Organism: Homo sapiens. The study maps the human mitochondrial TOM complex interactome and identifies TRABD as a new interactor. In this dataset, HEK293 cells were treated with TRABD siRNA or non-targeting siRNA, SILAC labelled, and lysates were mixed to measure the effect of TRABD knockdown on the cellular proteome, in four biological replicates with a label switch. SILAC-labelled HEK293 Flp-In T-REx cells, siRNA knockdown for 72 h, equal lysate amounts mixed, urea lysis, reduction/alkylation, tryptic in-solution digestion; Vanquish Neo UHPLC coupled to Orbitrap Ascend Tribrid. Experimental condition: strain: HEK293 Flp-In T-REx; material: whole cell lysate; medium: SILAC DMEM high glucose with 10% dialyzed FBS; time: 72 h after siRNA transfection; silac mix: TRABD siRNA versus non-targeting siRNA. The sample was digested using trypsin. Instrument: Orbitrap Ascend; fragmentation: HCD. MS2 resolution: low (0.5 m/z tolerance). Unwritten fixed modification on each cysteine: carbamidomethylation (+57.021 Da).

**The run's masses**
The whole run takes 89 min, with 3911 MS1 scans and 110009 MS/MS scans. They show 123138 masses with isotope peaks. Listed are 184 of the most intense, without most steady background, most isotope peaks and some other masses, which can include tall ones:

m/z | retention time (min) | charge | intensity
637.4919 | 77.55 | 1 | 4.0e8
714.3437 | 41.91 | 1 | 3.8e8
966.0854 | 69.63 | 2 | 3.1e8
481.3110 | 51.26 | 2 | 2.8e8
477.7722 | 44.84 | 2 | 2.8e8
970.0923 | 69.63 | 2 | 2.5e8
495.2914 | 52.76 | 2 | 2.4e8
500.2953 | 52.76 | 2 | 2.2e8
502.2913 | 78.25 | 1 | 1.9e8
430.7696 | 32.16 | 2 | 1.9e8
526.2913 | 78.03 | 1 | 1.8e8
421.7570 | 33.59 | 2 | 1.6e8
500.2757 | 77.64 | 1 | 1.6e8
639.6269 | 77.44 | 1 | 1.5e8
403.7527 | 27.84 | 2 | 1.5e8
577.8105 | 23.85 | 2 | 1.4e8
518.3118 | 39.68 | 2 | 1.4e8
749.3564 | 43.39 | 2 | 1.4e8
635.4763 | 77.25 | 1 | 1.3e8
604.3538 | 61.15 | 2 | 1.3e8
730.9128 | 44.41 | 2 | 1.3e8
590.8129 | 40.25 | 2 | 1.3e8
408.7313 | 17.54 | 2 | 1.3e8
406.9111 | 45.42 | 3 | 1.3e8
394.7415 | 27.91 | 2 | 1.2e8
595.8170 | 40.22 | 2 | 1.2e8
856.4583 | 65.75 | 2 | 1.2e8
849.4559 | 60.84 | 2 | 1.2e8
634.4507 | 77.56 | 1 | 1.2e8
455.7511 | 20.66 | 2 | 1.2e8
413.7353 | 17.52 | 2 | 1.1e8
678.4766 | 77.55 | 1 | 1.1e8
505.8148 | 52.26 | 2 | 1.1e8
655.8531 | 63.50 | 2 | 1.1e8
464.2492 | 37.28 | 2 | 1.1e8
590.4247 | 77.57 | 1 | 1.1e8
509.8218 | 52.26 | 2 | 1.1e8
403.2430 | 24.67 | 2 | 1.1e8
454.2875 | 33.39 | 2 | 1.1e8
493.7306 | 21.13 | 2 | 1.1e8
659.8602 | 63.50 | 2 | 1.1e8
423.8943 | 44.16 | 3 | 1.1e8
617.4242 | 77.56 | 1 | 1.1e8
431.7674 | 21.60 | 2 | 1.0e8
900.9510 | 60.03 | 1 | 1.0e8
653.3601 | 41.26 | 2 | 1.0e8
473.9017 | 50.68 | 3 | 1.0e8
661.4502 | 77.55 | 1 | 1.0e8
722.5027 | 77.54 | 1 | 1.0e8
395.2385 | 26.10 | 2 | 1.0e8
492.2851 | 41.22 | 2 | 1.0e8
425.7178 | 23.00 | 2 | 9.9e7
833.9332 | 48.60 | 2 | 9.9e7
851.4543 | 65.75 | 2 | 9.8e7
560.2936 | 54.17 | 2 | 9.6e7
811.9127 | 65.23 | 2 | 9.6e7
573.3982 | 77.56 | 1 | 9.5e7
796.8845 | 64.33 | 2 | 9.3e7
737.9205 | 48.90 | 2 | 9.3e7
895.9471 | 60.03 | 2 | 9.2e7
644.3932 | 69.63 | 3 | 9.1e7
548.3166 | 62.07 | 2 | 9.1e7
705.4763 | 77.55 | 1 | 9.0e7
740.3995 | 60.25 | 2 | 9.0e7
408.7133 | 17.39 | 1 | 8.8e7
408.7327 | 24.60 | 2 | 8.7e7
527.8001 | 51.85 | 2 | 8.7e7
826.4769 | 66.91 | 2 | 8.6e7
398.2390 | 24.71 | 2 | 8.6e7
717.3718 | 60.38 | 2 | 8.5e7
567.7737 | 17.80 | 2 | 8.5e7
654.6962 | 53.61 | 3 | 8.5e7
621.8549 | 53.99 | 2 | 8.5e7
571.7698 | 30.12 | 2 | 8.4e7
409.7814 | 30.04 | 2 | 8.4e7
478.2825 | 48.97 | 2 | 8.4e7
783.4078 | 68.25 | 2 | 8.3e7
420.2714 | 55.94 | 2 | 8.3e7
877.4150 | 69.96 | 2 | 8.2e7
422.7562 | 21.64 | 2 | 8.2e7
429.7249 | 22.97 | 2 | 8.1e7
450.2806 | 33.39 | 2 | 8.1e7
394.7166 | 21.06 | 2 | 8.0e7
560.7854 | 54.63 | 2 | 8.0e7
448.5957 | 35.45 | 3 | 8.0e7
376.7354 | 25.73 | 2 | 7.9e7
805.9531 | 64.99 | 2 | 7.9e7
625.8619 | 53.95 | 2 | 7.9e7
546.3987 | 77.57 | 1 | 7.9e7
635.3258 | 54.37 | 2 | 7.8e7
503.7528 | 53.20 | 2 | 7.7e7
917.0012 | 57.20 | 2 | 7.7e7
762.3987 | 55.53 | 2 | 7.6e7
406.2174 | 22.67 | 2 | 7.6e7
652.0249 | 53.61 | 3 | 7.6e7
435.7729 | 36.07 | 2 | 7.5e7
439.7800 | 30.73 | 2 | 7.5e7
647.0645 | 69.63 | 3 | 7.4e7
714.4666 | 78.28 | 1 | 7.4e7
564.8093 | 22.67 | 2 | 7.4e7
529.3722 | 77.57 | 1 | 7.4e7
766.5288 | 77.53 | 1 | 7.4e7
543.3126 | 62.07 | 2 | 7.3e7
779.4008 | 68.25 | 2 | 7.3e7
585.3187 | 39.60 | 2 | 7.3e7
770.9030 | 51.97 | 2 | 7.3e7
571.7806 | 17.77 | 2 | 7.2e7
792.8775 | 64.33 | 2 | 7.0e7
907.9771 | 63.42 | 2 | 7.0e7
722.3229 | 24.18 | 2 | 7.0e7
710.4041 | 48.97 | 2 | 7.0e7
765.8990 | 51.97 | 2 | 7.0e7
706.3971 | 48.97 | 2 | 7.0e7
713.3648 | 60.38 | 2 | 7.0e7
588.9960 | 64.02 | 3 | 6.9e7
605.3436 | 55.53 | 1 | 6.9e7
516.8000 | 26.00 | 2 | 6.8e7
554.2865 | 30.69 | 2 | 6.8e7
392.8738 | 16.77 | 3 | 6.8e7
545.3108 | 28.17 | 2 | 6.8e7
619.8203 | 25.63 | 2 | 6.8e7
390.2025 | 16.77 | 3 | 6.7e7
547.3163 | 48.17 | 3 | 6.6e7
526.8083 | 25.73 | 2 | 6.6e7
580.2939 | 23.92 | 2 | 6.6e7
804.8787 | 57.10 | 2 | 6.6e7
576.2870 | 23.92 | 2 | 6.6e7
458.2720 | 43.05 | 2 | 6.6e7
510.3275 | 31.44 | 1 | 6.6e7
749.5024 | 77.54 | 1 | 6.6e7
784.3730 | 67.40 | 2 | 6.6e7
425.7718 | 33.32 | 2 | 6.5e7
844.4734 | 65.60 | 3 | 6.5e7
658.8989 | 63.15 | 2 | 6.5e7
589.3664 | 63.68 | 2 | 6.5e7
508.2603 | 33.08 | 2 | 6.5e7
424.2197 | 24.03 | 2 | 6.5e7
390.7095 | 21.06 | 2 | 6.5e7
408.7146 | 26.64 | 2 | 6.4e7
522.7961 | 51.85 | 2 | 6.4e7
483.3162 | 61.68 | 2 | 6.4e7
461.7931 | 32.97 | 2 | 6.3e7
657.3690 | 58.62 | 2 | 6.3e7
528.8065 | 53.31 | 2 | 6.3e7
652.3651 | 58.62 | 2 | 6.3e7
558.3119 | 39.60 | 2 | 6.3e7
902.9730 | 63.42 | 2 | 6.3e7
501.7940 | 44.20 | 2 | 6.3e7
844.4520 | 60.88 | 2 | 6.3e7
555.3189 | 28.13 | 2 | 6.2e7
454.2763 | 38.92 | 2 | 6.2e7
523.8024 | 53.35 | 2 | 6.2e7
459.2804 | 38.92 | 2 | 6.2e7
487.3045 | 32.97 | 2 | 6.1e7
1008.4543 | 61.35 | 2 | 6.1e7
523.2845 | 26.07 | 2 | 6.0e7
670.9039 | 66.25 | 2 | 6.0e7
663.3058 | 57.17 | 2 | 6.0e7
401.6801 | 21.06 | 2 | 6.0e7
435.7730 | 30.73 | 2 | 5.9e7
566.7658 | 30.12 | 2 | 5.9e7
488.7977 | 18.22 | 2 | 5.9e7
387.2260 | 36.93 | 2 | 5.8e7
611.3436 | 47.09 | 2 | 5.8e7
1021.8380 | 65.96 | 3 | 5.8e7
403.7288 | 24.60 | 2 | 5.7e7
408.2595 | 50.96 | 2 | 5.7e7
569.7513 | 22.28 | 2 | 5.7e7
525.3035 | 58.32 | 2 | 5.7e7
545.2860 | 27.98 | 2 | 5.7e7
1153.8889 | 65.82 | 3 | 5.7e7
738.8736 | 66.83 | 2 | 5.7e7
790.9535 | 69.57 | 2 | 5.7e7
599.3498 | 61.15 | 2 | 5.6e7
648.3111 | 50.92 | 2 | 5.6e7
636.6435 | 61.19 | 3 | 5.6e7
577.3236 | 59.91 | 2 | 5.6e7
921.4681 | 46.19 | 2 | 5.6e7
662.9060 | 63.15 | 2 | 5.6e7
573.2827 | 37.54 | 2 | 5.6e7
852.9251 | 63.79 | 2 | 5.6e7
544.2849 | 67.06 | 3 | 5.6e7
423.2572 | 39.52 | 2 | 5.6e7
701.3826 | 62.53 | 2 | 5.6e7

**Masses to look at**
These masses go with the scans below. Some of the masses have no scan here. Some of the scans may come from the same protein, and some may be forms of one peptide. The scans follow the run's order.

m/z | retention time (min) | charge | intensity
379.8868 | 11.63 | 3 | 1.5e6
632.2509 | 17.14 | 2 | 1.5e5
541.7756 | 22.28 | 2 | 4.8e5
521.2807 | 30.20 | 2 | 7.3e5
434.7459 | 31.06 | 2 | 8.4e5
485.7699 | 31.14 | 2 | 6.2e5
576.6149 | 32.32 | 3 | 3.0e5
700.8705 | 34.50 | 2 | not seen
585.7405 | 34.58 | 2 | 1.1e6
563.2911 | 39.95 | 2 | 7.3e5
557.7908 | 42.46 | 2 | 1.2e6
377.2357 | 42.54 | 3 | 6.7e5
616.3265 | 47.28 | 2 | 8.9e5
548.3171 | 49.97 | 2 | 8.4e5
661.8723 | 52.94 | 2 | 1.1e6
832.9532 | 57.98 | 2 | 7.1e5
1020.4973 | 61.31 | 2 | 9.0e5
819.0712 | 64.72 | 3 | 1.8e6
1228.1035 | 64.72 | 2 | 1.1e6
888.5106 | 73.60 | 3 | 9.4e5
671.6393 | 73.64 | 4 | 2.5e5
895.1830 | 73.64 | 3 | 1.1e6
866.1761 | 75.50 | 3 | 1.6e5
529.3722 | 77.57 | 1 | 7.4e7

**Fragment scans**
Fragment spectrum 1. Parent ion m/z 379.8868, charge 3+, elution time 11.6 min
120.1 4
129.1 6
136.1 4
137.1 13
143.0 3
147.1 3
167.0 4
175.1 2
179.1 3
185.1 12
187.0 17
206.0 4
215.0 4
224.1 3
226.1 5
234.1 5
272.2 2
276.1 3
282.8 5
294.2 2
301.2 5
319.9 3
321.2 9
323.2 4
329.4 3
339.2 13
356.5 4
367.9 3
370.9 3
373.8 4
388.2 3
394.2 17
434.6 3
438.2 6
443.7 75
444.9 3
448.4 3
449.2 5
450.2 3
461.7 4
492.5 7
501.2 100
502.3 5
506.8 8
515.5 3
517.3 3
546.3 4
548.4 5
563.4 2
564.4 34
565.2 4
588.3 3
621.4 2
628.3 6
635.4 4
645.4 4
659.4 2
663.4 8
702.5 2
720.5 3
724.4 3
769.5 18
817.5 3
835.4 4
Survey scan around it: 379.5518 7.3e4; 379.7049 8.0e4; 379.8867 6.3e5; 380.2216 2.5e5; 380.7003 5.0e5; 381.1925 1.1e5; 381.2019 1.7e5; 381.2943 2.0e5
Proposed peptides: {"K(+8.01)DVGR(+10.01)PQPGR(+10.01)": "99%"}
Protein: Transgelin-2 (TAGLN2, P37802)
Interpreted peaks: y1 at 185.1, y3-18 at 321.2, y3 at 339.2, y7^2+ at 394.2, y8^2+ at 443.7, y9^2+ at 501.2, y5 at 564.4, y5 13C at 565.2

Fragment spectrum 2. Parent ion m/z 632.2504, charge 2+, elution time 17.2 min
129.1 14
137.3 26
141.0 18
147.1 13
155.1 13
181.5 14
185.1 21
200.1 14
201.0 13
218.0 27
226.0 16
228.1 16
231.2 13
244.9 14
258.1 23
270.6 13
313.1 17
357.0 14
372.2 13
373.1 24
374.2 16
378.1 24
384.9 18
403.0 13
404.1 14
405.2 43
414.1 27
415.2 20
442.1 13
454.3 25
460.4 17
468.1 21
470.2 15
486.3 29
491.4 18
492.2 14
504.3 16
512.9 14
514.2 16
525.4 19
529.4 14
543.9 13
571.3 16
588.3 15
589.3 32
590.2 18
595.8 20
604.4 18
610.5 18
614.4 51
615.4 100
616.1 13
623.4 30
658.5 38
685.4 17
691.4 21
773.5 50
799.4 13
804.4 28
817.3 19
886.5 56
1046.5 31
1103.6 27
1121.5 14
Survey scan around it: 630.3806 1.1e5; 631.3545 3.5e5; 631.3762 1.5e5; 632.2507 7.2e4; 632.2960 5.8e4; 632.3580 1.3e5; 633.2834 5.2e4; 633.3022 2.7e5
Proposed peptides: {"CGCLDEDTQR(+10.01)": "99%"}
Protein: Epiplakin (EPPK1, P58107)
Interpreted peaks: y1 at 185.1, b2-18 at 200.1, b2 at 218.0, y2 at 313.1, b3 at 378.1, y3 at 414.1, b4 at 491.4, y4 at 529.4, b5-18 at 588.3, precursor-18^2+ at 623.4, y5 at 658.5, y6 at 773.5, y7 at 886.5, y8 at 1046.5, y9 at 1103.6

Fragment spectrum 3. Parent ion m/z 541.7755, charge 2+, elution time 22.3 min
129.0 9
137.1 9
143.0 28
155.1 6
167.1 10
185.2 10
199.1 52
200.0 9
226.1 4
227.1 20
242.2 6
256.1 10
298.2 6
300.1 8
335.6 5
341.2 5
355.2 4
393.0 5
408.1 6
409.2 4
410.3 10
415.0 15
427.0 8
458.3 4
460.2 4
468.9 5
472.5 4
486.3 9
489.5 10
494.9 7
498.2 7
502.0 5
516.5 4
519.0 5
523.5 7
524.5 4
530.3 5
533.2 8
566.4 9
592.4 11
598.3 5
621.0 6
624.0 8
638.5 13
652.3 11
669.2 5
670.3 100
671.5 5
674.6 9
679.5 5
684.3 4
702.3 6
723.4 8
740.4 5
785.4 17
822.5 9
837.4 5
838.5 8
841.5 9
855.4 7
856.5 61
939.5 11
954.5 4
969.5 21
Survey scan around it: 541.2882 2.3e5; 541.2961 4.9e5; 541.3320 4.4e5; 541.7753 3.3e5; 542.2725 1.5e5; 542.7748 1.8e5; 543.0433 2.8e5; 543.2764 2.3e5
Proposed peptides: {"ILADPSDDTK(+8.01)": "99%"}
Protein: Epiplakin (EPPK1, P58107)
Interpreted peaks: y1-18 at 137.1, y1 at 155.1, a2 at 199.1, b2 at 227.1, y2 at 256.1, b3 at 298.2, y4 at 486.3, y6-18 at 652.3, y6 at 670.3, y6 13C at 671.5, y7 at 785.4, y8-18 at 838.5, y8 at 856.5, y9 at 969.5

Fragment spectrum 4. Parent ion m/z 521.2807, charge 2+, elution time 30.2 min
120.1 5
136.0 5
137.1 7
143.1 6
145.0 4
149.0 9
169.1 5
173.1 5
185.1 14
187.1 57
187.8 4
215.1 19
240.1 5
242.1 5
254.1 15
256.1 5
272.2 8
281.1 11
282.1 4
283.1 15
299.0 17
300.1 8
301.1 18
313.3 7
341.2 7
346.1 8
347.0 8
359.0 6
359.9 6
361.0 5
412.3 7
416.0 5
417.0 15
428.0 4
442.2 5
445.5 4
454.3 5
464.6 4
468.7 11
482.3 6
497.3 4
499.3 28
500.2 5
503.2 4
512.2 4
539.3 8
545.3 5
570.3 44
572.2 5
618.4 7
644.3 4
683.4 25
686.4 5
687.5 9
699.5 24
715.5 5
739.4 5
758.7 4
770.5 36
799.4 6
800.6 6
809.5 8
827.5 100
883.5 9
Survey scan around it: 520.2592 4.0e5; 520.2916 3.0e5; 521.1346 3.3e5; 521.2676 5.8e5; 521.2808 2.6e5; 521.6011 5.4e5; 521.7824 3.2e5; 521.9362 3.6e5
Proposed peptides: {"DVGSLASVQR(+10.01)": "99%"}
Protein: Epiplakin (EPPK1, P58107)
Interpreted peaks: y1 at 185.1, a2 at 187.1, b2 at 215.1, b3-18 at 254.1, b3 at 272.2, y2 at 313.3, b4-18 at 341.2, y3 at 412.3, b5-18 at 454.3, y4-17 at 482.3, y4 at 499.3, y4 13C at 500.2, y5 at 570.3, y6 at 683.4, y7 at 770.5, y8-18 at 809.5, y8 at 827.5

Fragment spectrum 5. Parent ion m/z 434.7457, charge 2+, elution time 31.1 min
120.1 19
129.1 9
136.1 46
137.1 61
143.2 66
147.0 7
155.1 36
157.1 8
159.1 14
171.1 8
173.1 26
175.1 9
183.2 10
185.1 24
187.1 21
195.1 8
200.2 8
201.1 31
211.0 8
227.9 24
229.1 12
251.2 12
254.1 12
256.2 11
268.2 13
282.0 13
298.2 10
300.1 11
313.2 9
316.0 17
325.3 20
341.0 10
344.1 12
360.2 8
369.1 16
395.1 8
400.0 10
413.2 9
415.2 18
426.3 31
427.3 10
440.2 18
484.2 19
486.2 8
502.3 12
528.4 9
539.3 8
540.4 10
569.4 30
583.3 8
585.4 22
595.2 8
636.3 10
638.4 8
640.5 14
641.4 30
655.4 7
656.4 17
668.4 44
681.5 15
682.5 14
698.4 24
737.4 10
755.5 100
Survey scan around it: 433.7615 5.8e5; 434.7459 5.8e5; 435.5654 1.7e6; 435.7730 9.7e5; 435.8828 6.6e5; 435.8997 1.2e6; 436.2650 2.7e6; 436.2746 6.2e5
Proposed peptides: {"LSVEDAVK(+8.01)": "99%"}
Protein: Epiplakin (EPPK1, P58107)
Interpreted peaks: y1-18 at 137.1, y1 at 155.1, a2 at 173.1, b2-18 at 183.2, b2 at 201.1, y2 at 254.1, b3 at 300.1, y3 at 325.3, y4 at 440.2, y5 at 569.4, y6 at 668.4, y7-18 at 737.4, y7 at 755.5

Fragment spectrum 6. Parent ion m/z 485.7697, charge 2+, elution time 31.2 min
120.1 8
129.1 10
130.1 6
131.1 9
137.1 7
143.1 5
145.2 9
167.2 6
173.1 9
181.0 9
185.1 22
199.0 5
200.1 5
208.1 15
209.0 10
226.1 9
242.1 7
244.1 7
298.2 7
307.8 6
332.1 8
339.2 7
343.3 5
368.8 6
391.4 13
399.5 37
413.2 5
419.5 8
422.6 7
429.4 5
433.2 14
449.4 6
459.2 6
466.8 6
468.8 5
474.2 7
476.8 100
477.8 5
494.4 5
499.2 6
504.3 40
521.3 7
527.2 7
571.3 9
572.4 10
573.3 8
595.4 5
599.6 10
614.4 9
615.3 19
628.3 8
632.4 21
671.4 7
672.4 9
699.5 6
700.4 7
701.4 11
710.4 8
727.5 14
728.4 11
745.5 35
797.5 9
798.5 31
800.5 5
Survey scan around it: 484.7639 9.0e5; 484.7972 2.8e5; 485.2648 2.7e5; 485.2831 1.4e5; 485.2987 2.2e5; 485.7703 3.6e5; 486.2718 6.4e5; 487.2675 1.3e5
Proposed peptides: {"QPLQATFR(+10.01)": "99%"}
Protein: Epiplakin (EPPK1, P58107)
Interpreted peaks: immonium F at 120.1, y1-18 at 167.2, y1 at 185.1, b2-18 at 208.1, b2 at 226.1, y2 at 332.1, b3 at 339.2, y3 at 433.2, precursor-18^2+ at 476.8, y4 at 504.3, b5-17 at 521.3, y5-18 at 614.4, y5-17 at 615.3, y5 at 632.4, y6-18 at 727.5, y6 at 745.5

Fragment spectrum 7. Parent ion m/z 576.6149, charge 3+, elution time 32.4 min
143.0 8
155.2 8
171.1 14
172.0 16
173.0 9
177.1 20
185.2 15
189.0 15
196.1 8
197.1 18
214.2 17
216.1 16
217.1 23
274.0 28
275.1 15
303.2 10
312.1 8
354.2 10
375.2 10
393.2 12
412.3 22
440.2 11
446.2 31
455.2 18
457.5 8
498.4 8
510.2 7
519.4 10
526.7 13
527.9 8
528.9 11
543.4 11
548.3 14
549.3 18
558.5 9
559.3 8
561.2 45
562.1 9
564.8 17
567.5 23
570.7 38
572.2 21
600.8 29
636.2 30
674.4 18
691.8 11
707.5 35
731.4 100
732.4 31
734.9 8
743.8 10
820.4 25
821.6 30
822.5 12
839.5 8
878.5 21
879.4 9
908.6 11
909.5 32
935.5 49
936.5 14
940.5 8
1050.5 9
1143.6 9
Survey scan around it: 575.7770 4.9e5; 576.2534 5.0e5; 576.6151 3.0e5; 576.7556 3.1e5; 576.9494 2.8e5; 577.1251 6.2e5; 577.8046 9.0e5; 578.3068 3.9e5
Proposed peptides: {"QLSQAGSFSDGTHGGLR(+10.01)": "99%"}
Protein: Epiplakin (EPPK1, P58107)
Interpreted peaks: y1 at 185.2, a2 at 214.2, b3-17 at 312.1, y7^2+ at 354.2, y4 at 412.3, b4-17 at 440.2, y9^2+ at 455.2, b4 at 457.5, b5-18 at 510.2, y10^2+ at 528.9, y5 at 549.3, precursor-18^3+ at 570.7, y11^2+ at 572.2, y12^2+ at 600.8, y13^2+ at 636.2, y7 at 707.5, y15-18^2+ at 734.9, y15^2+ at 743.8, y9 at 909.5, y11 at 1143.6

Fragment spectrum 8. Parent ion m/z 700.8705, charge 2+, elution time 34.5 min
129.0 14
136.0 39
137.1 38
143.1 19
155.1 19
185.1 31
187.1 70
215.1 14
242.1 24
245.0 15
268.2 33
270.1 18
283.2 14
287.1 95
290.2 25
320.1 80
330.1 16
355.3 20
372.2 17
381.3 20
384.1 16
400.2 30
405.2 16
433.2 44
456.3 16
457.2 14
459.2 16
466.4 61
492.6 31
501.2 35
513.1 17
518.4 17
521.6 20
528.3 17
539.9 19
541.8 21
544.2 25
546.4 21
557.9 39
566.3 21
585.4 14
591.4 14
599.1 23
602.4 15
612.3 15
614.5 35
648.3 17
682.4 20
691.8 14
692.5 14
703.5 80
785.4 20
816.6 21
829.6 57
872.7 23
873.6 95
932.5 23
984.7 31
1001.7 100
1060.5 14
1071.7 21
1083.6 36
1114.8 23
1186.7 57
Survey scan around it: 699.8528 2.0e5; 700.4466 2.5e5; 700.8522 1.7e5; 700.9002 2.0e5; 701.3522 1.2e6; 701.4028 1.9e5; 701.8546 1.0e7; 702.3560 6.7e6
Proposed peptides: {"TLDELSQGTTTVK(+8.01)": "99%"}
Protein: Epiplakin (EPPK1, P58107)
Interpreted peaks: y1 at 155.1, a2 at 187.1, b2 at 215.1, b3 at 330.1, y3 at 355.3, y4 at 456.3, b4 at 459.2, y6 at 614.5, precursor-18^2+ at 691.8, y8 at 829.6, y10 at 1071.7, y11 at 1186.7

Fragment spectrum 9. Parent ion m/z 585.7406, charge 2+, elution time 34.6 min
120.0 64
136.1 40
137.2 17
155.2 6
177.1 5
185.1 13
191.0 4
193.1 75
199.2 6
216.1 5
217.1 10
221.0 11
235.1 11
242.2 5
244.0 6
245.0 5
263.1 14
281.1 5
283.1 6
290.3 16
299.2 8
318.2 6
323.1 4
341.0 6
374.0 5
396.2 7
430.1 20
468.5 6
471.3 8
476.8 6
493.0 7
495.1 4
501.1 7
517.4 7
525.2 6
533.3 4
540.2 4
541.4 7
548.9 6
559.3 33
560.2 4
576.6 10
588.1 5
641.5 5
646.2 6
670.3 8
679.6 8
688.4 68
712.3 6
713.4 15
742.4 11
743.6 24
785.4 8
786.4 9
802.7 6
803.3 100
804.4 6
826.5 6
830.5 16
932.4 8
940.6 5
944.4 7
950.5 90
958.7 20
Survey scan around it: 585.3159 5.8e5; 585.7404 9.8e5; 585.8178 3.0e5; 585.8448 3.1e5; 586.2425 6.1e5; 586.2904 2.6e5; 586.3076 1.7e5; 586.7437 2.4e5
Proposed peptides: {"GYFDEEMNR(+10.01)": "99%"}
Protein: Epiplakin (EPPK1, P58107) (or a close relative)
Interpreted peaks: immonium F at 120.0, immonium Y at 136.1, y1 at 185.1, a2 at 193.1, y2-18 at 281.1, y2 at 299.2, y3 at 430.1, y4 at 559.3, y4 13C at 560.2, precursor-18^2+ at 576.6, y5-18 at 670.3, y5 at 688.4, y6-18 at 785.4, y6-17 at 786.4, y6 at 803.3, y6 13C at 804.4, y7-18 at 932.4, y7 at 950.5

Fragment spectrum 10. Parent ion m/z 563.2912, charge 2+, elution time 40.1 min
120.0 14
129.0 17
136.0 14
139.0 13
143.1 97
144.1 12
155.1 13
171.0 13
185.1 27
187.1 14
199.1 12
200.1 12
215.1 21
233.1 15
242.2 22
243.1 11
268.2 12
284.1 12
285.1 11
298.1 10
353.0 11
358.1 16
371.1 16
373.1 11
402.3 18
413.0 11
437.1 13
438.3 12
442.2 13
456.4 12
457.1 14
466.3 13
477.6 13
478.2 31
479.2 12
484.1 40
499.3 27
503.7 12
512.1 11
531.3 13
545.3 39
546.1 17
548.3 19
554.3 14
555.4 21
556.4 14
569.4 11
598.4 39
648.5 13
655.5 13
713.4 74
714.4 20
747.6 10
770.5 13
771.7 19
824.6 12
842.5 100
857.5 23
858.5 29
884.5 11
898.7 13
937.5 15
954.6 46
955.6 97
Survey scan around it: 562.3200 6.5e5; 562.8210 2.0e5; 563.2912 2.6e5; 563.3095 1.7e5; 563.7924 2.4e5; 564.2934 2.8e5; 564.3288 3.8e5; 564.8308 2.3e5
Proposed peptides: {"GLLEDVQEGR(+10.01)": "99%"}
Protein: Epiplakin (EPPK1, P58107)
Interpreted peaks: a2 at 143.1, y1 at 185.1, y2 at 242.2, b3 at 284.1, y3 at 371.1, y8^2+ at 478.2, y4 at 499.3, precursor-18^2+ at 554.3, y5 at 598.4, y6 at 713.4, y6 13C at 714.4, y7 at 842.5, b8 at 884.5, y8-18 at 937.5, y8 at 955.6

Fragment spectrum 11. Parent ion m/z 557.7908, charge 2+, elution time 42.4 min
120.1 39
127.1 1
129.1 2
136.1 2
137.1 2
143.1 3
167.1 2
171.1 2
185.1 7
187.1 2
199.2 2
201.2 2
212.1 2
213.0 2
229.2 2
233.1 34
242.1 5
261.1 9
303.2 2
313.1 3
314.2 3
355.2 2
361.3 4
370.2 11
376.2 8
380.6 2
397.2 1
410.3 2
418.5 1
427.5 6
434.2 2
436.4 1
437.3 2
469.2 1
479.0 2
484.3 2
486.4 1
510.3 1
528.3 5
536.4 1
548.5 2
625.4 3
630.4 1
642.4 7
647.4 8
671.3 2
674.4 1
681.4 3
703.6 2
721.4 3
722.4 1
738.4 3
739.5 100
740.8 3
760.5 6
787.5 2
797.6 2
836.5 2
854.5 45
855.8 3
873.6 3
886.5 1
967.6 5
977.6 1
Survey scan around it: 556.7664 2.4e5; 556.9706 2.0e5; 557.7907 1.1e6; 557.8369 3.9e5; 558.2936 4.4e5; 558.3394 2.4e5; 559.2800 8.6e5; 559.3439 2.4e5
Proposed peptides: {"FLDPNTLER(+10.01)": "99%"}
Protein: Epiplakin (EPPK1, P58107)
Interpreted peaks: y1-18 at 167.1, y1 at 185.1, a2 at 233.1, b2 at 261.1, y6^2+ at 370.2, b3 at 376.2, y3-17 at 410.3, y3 at 427.5, y8^2+ at 484.3, y4 at 528.3, y5-17 at 625.4, y5 at 642.4, y6-18 at 721.4, y6 at 739.5, y7-18 at 836.5, y7 at 854.5, y8 at 967.6

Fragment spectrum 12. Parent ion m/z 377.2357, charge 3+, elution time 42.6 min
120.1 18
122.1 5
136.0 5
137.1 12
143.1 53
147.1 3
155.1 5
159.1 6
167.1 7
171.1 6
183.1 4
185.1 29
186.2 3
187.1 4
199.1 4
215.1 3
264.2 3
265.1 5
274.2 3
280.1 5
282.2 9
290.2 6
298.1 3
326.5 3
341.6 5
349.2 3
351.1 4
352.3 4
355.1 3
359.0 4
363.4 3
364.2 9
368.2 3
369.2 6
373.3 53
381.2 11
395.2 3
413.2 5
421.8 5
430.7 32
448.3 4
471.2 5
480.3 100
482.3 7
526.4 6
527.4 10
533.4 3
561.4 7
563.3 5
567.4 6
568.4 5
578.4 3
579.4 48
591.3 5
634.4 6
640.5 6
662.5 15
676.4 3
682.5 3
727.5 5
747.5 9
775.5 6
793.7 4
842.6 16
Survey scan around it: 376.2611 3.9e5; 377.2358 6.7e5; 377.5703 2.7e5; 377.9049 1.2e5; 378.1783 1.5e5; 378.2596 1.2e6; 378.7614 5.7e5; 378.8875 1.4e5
Proposed peptides: {"GLVDR(+10.01)PLALR(+10.01)": "99%"}
Protein: Epiplakin (EPPK1, P58107)
Interpreted peaks: a2 at 143.1, b2 at 171.1, y1 at 185.1, y5^2+ at 290.2, y2 at 298.1, y3 at 369.2, y6^2+ at 373.3, b7^2+ at 381.2, y7^2+ at 430.7, y8^2+ at 480.3, y4 at 482.3, y5 at 579.4, y7-18 at 842.6

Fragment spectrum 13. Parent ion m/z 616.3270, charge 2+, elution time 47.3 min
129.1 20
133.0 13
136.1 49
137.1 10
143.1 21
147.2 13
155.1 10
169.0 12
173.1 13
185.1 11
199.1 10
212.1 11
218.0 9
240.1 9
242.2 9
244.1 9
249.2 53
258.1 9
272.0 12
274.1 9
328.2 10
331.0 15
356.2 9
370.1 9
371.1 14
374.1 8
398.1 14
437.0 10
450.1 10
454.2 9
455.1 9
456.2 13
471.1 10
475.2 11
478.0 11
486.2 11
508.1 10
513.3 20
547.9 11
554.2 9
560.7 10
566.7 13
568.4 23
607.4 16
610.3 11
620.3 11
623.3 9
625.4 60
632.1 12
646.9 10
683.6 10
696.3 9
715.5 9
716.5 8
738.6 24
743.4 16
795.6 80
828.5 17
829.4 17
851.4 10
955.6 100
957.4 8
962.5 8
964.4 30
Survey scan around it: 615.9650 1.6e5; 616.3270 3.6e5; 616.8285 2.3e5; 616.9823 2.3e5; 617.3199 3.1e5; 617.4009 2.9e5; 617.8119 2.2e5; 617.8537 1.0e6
Proposed peptides: {"YLCGLGAVGGVR(+10.01)": "99%"}
Protein: Epiplakin (EPPK1, P58107)
Interpreted peaks: y1 at 185.1, a2 at 249.2, y6 at 568.4, y7 at 625.4, y8 at 738.6, y9 at 795.6, y10 at 955.6

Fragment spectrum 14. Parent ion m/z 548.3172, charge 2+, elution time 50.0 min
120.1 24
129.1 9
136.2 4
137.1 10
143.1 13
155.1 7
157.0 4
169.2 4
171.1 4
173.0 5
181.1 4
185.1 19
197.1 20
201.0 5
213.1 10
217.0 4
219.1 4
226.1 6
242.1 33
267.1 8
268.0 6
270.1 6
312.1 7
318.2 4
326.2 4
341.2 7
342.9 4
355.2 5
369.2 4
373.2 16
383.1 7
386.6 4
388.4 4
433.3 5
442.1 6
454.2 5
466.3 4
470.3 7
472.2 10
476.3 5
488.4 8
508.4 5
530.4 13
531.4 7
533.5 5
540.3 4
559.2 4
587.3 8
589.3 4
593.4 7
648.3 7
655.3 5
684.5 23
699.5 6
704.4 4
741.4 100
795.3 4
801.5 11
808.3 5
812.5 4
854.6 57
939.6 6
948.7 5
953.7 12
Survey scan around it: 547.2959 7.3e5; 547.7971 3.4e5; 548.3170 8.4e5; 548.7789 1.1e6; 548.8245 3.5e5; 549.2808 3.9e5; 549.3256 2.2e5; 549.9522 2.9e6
Proposed peptides: {"AAVIGPDVFAK(+8.01)": "99%"}
Protein: Epiplakin (EPPK1, P58107)
Interpreted peaks: immonium F at 120.1, y1-18 at 137.1, b2 at 143.1, y1 at 155.1, y2 at 226.1, b3 at 242.1, y3 at 373.2, y4 at 472.2, y5 at 587.3, y6 at 684.5, y7 at 741.4, y8 at 854.6, y9 at 953.7

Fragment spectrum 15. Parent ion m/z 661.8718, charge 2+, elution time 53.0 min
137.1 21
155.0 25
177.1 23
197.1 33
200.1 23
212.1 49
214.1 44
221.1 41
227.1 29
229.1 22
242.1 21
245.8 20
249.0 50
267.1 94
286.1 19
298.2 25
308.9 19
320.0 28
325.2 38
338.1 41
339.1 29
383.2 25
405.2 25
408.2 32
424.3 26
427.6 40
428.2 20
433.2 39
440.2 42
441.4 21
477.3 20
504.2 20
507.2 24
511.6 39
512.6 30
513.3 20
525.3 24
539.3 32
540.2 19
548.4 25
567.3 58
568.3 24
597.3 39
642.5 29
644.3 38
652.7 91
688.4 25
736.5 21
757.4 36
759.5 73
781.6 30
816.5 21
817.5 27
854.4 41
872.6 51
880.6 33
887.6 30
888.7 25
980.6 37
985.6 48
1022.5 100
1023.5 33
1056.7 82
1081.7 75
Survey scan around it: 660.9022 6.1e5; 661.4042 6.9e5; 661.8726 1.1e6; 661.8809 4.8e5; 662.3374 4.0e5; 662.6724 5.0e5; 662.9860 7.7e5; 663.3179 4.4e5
Proposed peptides: {"QLGGSVELVDIGK(+8.01)": "99%"}
Protein: Cytosolic non-specific dipeptidase (CNDP2, Q96KP4)
Interpreted peaks: y1-18 at 137.1, y1 at 155.0, y2 at 212.1, a2 at 214.1, b2 at 242.1, y3 at 325.2, b4-18 at 338.1, y4 at 440.2, b6-17 at 525.3, y5 at 539.3, precursor-18^2+ at 652.7, y7 at 781.6, y8 at 880.6, y11 at 1081.7

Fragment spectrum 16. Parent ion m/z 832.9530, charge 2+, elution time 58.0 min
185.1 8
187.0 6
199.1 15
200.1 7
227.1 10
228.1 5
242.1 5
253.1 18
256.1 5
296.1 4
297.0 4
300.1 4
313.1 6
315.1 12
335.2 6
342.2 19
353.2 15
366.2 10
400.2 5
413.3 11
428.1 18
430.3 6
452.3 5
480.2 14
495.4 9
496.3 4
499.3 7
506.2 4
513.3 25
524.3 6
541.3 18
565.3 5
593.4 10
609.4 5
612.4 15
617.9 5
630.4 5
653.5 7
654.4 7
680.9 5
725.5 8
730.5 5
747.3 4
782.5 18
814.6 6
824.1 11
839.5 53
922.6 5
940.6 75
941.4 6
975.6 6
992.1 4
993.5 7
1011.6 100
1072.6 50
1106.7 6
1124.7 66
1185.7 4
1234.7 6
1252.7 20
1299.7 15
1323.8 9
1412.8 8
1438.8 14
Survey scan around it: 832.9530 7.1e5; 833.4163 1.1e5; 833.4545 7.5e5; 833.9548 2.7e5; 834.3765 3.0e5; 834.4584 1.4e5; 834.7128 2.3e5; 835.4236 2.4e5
Proposed peptides: {"LLDAQLATGGLVCPAR(+10.01)": "99%"}
Protein: Epiplakin (EPPK1, P58107)
Interpreted peaks: y1 at 185.1, a2 at 199.1, b2 at 227.1, y2 at 256.1, y3-18 at 335.2, b3 at 342.2, y3 at 353.2, b4 at 413.3, y4-18 at 495.4, y10^2+ at 506.2, y4 at 513.3, b5-17 at 524.3, b5 at 541.3, y5 at 612.4, y12-18^2+ at 617.9, b6 at 654.4, y7 at 782.5, precursor-18^2+ at 824.1, y8 at 839.5, y9 at 940.6, y9 13C at 941.4, y10-18 at 993.5, y10 at 1011.6, y11-18 at 1106.7, y11 at 1124.7, y12-18 at 1234.7, y12 at 1252.7, y13 at 1323.8, y14 at 1438.8

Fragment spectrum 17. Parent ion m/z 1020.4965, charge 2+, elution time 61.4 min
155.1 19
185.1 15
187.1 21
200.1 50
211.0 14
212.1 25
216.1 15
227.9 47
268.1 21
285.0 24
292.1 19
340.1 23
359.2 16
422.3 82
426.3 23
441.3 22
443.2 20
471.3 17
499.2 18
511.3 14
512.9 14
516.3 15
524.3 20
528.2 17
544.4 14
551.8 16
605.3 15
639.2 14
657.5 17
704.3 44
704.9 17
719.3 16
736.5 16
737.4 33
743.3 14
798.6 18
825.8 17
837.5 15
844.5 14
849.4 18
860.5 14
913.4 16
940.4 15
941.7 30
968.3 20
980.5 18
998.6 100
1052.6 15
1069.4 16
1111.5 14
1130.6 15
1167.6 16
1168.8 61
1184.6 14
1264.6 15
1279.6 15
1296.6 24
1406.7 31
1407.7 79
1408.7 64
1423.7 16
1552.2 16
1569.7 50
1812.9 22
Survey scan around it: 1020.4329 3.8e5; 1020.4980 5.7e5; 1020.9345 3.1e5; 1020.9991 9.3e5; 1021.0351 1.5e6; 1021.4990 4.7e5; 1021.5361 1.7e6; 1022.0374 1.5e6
Proposed peptides: {"NIGWGTDQGIGGFGEEPGIK(+8.01)": "99%"}
Protein: Immediate early response 3-interacting protein 1 (IER3IP1, Q9Y5U9)
Interpreted peaks: y1 at 155.1, a2 at 200.1, b2-17 at 211.0, b2 at 227.9, b3-17 or y2 at 268.1, b3 at 285.0, y4 at 422.3, a4 at 443.2, b4 at 471.3, b5-17 at 511.3, b5 at 528.2, y7-18 at 719.3, y7 at 737.4, y9 at 941.7, y10-18 at 980.5, y10 at 998.6, y11 at 1111.5, y12 at 1168.8, y13-17 at 1279.6, y13 at 1296.6, y16 at 1569.7, y18 at 1812.9

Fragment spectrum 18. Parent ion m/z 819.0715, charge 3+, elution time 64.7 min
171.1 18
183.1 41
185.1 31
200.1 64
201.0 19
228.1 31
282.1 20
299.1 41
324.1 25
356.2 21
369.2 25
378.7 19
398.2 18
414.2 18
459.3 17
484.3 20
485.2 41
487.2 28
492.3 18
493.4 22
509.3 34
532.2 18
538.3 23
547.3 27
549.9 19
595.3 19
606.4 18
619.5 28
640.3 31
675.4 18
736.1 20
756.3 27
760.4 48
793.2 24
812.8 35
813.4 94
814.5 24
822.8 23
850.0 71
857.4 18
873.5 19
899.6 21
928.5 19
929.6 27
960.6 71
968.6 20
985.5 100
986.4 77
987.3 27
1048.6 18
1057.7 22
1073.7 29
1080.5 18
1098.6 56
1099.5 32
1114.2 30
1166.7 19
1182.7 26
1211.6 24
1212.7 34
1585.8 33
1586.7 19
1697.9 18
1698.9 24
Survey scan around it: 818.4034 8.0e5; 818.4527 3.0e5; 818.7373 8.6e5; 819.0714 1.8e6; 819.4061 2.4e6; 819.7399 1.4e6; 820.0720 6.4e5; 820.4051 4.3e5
Proposed peptides: {"AVTGYTDPYTGQQISLFQAMQK(+8.01)": "90%"}
Protein: Epiplakin (EPPK1, P58107)
Interpreted peaks: b2 at 171.1, y3 at 414.2, y4 at 485.2, b5 at 492.3, y5-18 at 595.3, y6 at 760.4, precursor-18^3+ at 813.4, y7 at 873.5, y8 at 960.6, b9 at 968.6, y9 at 1073.7

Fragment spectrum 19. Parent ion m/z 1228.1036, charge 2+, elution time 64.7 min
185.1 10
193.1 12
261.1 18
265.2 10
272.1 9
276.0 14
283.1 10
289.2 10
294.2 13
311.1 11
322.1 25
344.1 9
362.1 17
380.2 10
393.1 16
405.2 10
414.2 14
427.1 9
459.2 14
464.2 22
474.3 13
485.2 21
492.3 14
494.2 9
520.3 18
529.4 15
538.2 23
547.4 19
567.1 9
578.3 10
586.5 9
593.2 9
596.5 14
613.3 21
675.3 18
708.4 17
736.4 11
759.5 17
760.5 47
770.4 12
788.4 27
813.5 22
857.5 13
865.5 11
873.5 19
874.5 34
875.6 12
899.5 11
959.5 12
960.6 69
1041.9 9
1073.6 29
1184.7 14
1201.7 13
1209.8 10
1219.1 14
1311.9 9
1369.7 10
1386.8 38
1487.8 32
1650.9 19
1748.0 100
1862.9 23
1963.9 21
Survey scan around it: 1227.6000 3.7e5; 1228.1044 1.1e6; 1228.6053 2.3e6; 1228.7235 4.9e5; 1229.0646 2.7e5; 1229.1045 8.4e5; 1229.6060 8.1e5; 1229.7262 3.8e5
Same neutral mass as scan 18, in a different charge state and at about the same time. The peaks in common include that scan's b5, y3, y4, y6, y7, y8 and y9.
Proposed peptides: {"AVTGYTDPYTGQQISLFQAMQK(+8.01)": "99%"}
Protein: Epiplakin (EPPK1, P58107)
Interpreted peaks: y2-18 at 265.2, b3 at 272.1, y2 at 283.1, y3 at 414.2, a5 at 464.2, b5-18 at 474.3, y4 at 485.2, b5 at 492.3, b6 at 593.2, y5 at 613.3, b7 at 708.4, y6 at 760.5, b8-17 at 788.4, y7 at 873.5, y15^2+ at 874.5, y8 at 960.6, y9 at 1073.6, y10-17 at 1184.7, y10 at 1201.7, precursor-18^2+ at 1219.1, y12-17 at 1369.7, y12 at 1386.8, y13 at 1487.8, y14 at 1650.9, y15 at 1748.0, y16 at 1862.9, y17 at 1963.9

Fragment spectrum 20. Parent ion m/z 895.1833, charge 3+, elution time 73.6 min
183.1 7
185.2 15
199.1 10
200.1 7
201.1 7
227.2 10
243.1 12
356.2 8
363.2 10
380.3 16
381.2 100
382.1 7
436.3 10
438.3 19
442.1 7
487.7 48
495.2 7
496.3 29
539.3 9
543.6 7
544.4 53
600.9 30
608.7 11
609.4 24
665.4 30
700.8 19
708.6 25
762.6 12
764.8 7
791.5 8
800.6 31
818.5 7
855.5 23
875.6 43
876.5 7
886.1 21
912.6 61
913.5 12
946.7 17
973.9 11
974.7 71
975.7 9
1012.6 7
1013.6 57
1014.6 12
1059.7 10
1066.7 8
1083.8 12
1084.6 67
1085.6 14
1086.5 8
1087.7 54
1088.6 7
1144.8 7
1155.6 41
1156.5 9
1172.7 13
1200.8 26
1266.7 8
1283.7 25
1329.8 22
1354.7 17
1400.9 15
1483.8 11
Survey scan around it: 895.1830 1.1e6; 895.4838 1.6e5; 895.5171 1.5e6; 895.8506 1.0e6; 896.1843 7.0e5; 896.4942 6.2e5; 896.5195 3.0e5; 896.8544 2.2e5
Proposed peptides: {"GVLR(+10.01)PGTALVLLEAQAATGFVIDPVR(+10.01)": "99%"}
Protein: Epiplakin (EPPK1, P58107)
Interpreted peaks: y1 at 185.2, y3-18 at 363.2, y3 at 381.2, y3 13C at 382.1, b4 at 436.3, b9^2+ at 438.3, b10^2+ at 487.7, y4 at 496.3, b11^2+ at 544.4, b12^2+ at 600.9, y5 at 609.4, b13^2+ at 665.4, b14^2+ at 700.8, y6 at 708.6, b8 at 762.6, b16-18^2+ at 791.5, b16^2+ at 800.6, y7 at 855.5, b9 at 875.6, b9 13C at 876.5, y8 at 912.6, y8 13C at 913.5, a10 at 946.7, b10 at 974.7, b10 13C at 975.7, y9 at 1013.6, y9 13C at 1014.6, a11 at 1059.7, y10-18 at 1066.7, y10 at 1084.6, y10 13C at 1085.6, b11 at 1087.7, b11 13C at 1088.6, y11 at 1155.6, y11 13C at 1156.5, b12 or b24^2+ at 1200.8, y12-17 at 1266.7, y12 at 1283.7, b13 at 1329.8, y13 at 1354.7, b14 at 1400.9, y14 at 1483.8

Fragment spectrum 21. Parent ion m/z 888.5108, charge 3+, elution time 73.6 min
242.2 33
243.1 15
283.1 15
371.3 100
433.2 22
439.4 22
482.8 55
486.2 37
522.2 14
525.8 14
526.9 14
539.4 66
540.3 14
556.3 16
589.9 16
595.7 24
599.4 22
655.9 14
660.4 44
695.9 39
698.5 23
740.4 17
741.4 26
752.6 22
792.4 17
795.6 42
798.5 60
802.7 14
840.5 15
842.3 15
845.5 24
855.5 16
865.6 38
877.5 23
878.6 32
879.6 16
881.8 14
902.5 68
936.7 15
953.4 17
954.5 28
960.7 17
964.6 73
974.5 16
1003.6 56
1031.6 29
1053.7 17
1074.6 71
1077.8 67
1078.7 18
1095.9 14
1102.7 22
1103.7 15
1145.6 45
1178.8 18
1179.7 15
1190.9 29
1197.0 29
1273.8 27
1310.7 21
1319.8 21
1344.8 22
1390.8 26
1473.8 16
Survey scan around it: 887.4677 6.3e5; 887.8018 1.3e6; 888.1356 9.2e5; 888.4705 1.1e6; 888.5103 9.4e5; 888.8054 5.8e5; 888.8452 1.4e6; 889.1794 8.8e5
Proposed peptides: {"GVLRPGTALVLLEAQAATGFVIDPVR": "99%"}
Protein: Epiplakin (EPPK1, P58107)
Interpreted peaks: a3 at 242.2, y3 at 371.3, b9^2+ at 433.2, b10^2+ at 482.8, y4 at 486.2, b11^2+ at 539.4, y5 at 599.4, b13^2+ at 660.4, b14^2+ at 695.9, y6 at 698.5, b8 at 752.6, b16^2+ at 795.6, y7 at 845.5, b9 at 865.6, b18^2+ at 881.8, y8 at 902.5, b10 at 964.6, b20-18^2+ at 974.5, y9 at 1003.6, y10 at 1074.6, b11 at 1077.8, b11 13C at 1078.7, y11 at 1145.6, b12 at 1190.9, y12 at 1273.8, b13 at 1319.8, y13 at 1344.8, b14 at 1390.8, y14 at 1473.8

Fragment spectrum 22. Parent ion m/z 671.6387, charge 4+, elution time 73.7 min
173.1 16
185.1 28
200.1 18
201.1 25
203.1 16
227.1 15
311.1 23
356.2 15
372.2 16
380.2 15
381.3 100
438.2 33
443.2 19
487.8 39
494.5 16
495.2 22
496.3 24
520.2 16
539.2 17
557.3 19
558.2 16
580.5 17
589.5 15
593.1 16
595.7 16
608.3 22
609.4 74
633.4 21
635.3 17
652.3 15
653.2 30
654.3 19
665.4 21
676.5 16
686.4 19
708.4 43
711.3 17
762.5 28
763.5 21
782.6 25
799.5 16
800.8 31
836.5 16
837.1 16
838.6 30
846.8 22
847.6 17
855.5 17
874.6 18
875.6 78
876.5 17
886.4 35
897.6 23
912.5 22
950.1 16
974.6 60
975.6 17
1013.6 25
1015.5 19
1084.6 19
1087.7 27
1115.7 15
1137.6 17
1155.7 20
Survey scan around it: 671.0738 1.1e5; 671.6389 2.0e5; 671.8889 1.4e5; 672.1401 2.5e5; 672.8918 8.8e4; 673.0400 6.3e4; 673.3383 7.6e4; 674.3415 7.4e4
Same neutral mass as scan 20, at another charge and at about the same time. The peaks in common include that scan's y4, y5, y6, y7, y8, y9, y10 and y11.
Proposed peptides: {"GVLR(+10.01)PGTALVLLEAQAATGFVIDPVR(+10.01)": "99%"}
Protein: Epiplakin (EPPK1, P58107)
Interpreted peaks: y1 at 185.1, y3 at 381.3, b9^2+ at 438.2, b10^2+ at 487.8, y4 at 496.3, y5 at 609.4, b13^2+ at 665.4, y6 at 708.4, b8 at 762.5, b16^2+ at 800.8, b17^2+ at 836.5, y7 at 855.5, b9 at 875.6, b9 13C at 876.5, b18^2+ at 886.4, y8 at 912.5, b10 at 974.6, b10 13C at 975.6, y9 at 1013.6, y10 at 1084.6, b11 at 1087.7, y11-18 at 1137.6, y11 at 1155.7

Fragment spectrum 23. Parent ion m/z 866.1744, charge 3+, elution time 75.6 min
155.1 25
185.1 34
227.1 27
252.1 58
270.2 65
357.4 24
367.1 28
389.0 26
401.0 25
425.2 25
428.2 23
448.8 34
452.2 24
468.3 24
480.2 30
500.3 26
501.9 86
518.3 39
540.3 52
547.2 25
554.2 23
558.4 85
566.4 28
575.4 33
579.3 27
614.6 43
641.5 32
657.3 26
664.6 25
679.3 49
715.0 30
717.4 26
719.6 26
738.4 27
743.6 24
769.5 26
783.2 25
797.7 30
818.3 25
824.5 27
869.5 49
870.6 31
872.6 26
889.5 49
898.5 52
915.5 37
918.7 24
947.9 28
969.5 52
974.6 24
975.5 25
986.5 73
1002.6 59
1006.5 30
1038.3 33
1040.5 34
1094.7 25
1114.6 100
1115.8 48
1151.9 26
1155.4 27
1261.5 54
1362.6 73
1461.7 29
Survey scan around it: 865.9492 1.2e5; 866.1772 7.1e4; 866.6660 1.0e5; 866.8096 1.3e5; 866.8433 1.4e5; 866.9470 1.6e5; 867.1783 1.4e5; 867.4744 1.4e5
Proposed peptides: {"GLLR(+10.01)PGTALILLEAQAATGFIIDPK(+8.01)": "99%"}
Protein: Epiplakin (EPPK1, P58107)
Interpreted peaks: y1 at 155.1, y2 at 252.1, y3 at 367.1, b8^2+ at 389.0, y4 at 480.2, b10^2+ at 501.9, b11^2+ at 558.4, b13^2+ at 679.3, b14^2+ at 715.0, b9-17 at 872.6, b9 at 889.5, y8 at 898.5, y9 at 969.5, a10 at 974.6, b10 or b20^2+ at 1002.6, y10 at 1040.5

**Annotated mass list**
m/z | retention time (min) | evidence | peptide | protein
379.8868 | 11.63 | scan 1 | K(+8.01)DVGR(+10.01)PQPGR(+10.01) | TAGLN2
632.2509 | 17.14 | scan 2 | CGCLDEDTQR(+10.01) | EPPK1
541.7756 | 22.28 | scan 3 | ILADPSDDTK(+8.01) | EPPK1
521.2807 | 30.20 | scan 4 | DVGSLASVQR(+10.01) | EPPK1
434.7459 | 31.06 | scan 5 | LSVEDAVK(+8.01) | EPPK1
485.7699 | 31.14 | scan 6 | QPLQATFR(+10.01) | EPPK1
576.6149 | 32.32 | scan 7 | QLSQAGSFSDGTHGGLR(+10.01) | EPPK1
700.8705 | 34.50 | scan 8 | TLDELSQGTTTVK(+8.01) | EPPK1
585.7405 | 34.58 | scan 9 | GYFDEEMNR(+10.01) | EPPK1 (or a close relative)
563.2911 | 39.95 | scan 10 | GLLEDVQEGR(+10.01) | EPPK1
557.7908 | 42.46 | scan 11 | FLDPNTLER(+10.01) | EPPK1
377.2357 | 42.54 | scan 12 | GLVDR(+10.01)PLALR(+10.01) | EPPK1
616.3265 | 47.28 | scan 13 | YLCGLGAVGGVR(+10.01) | EPPK1
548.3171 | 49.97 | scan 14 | AAVIGPDVFAK(+8.01) | EPPK1
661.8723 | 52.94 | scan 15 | QLGGSVELVDIGK(+8.01) | CNDP2
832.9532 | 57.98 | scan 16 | LLDAQLATGGLVCPAR(+10.01) | EPPK1
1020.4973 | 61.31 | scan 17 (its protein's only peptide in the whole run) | NIGWGTDQGIGGFGEEPGIK(+8.01) | IER3IP1 (rests on one peptide)
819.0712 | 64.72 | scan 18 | AVTGYTDPYTGQQISLFQAMQK(+8.01) | EPPK1
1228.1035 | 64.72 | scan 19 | AVTGYTDPYTGQQISLFQAMQK(+8.01) | EPPK1
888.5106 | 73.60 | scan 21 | GVLRPGTALVLLEAQAATGFVIDPVR | EPPK1
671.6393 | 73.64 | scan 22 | GVLR(+10.01)PGTALVLLEAQAATGFVIDPVR(+10.01) | EPPK1
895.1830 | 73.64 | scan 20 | GVLR(+10.01)PGTALVLLEAQAATGFVIDPVR(+10.01) | EPPK1
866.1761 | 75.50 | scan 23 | GLLR(+10.01)PGTALILLEAQAATGFIIDPK(+8.01) | EPPK1
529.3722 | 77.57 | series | likely an ethoxylated polymer, in a series with steps of C2H4O | -

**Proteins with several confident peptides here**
- Scans 2, 3, 4, 5, 6, 7, 8, 9, 10, 11, 12, 13, 14, 16, 18, 19, 20, 21, 22 and 23: 17 peptides of Epiplakin (EPPK1, P58107). These scans cover residues 200-208, 384-409, 421-447, 595-604, 633-657, 670-680, 687-708, 925-936, 1160-1169, 1298-1305, 1515-1522, 1543-1555, 1708-1726 and 2252-2277 of its 5088 residues. 1 of the peptides could also come from a close relative.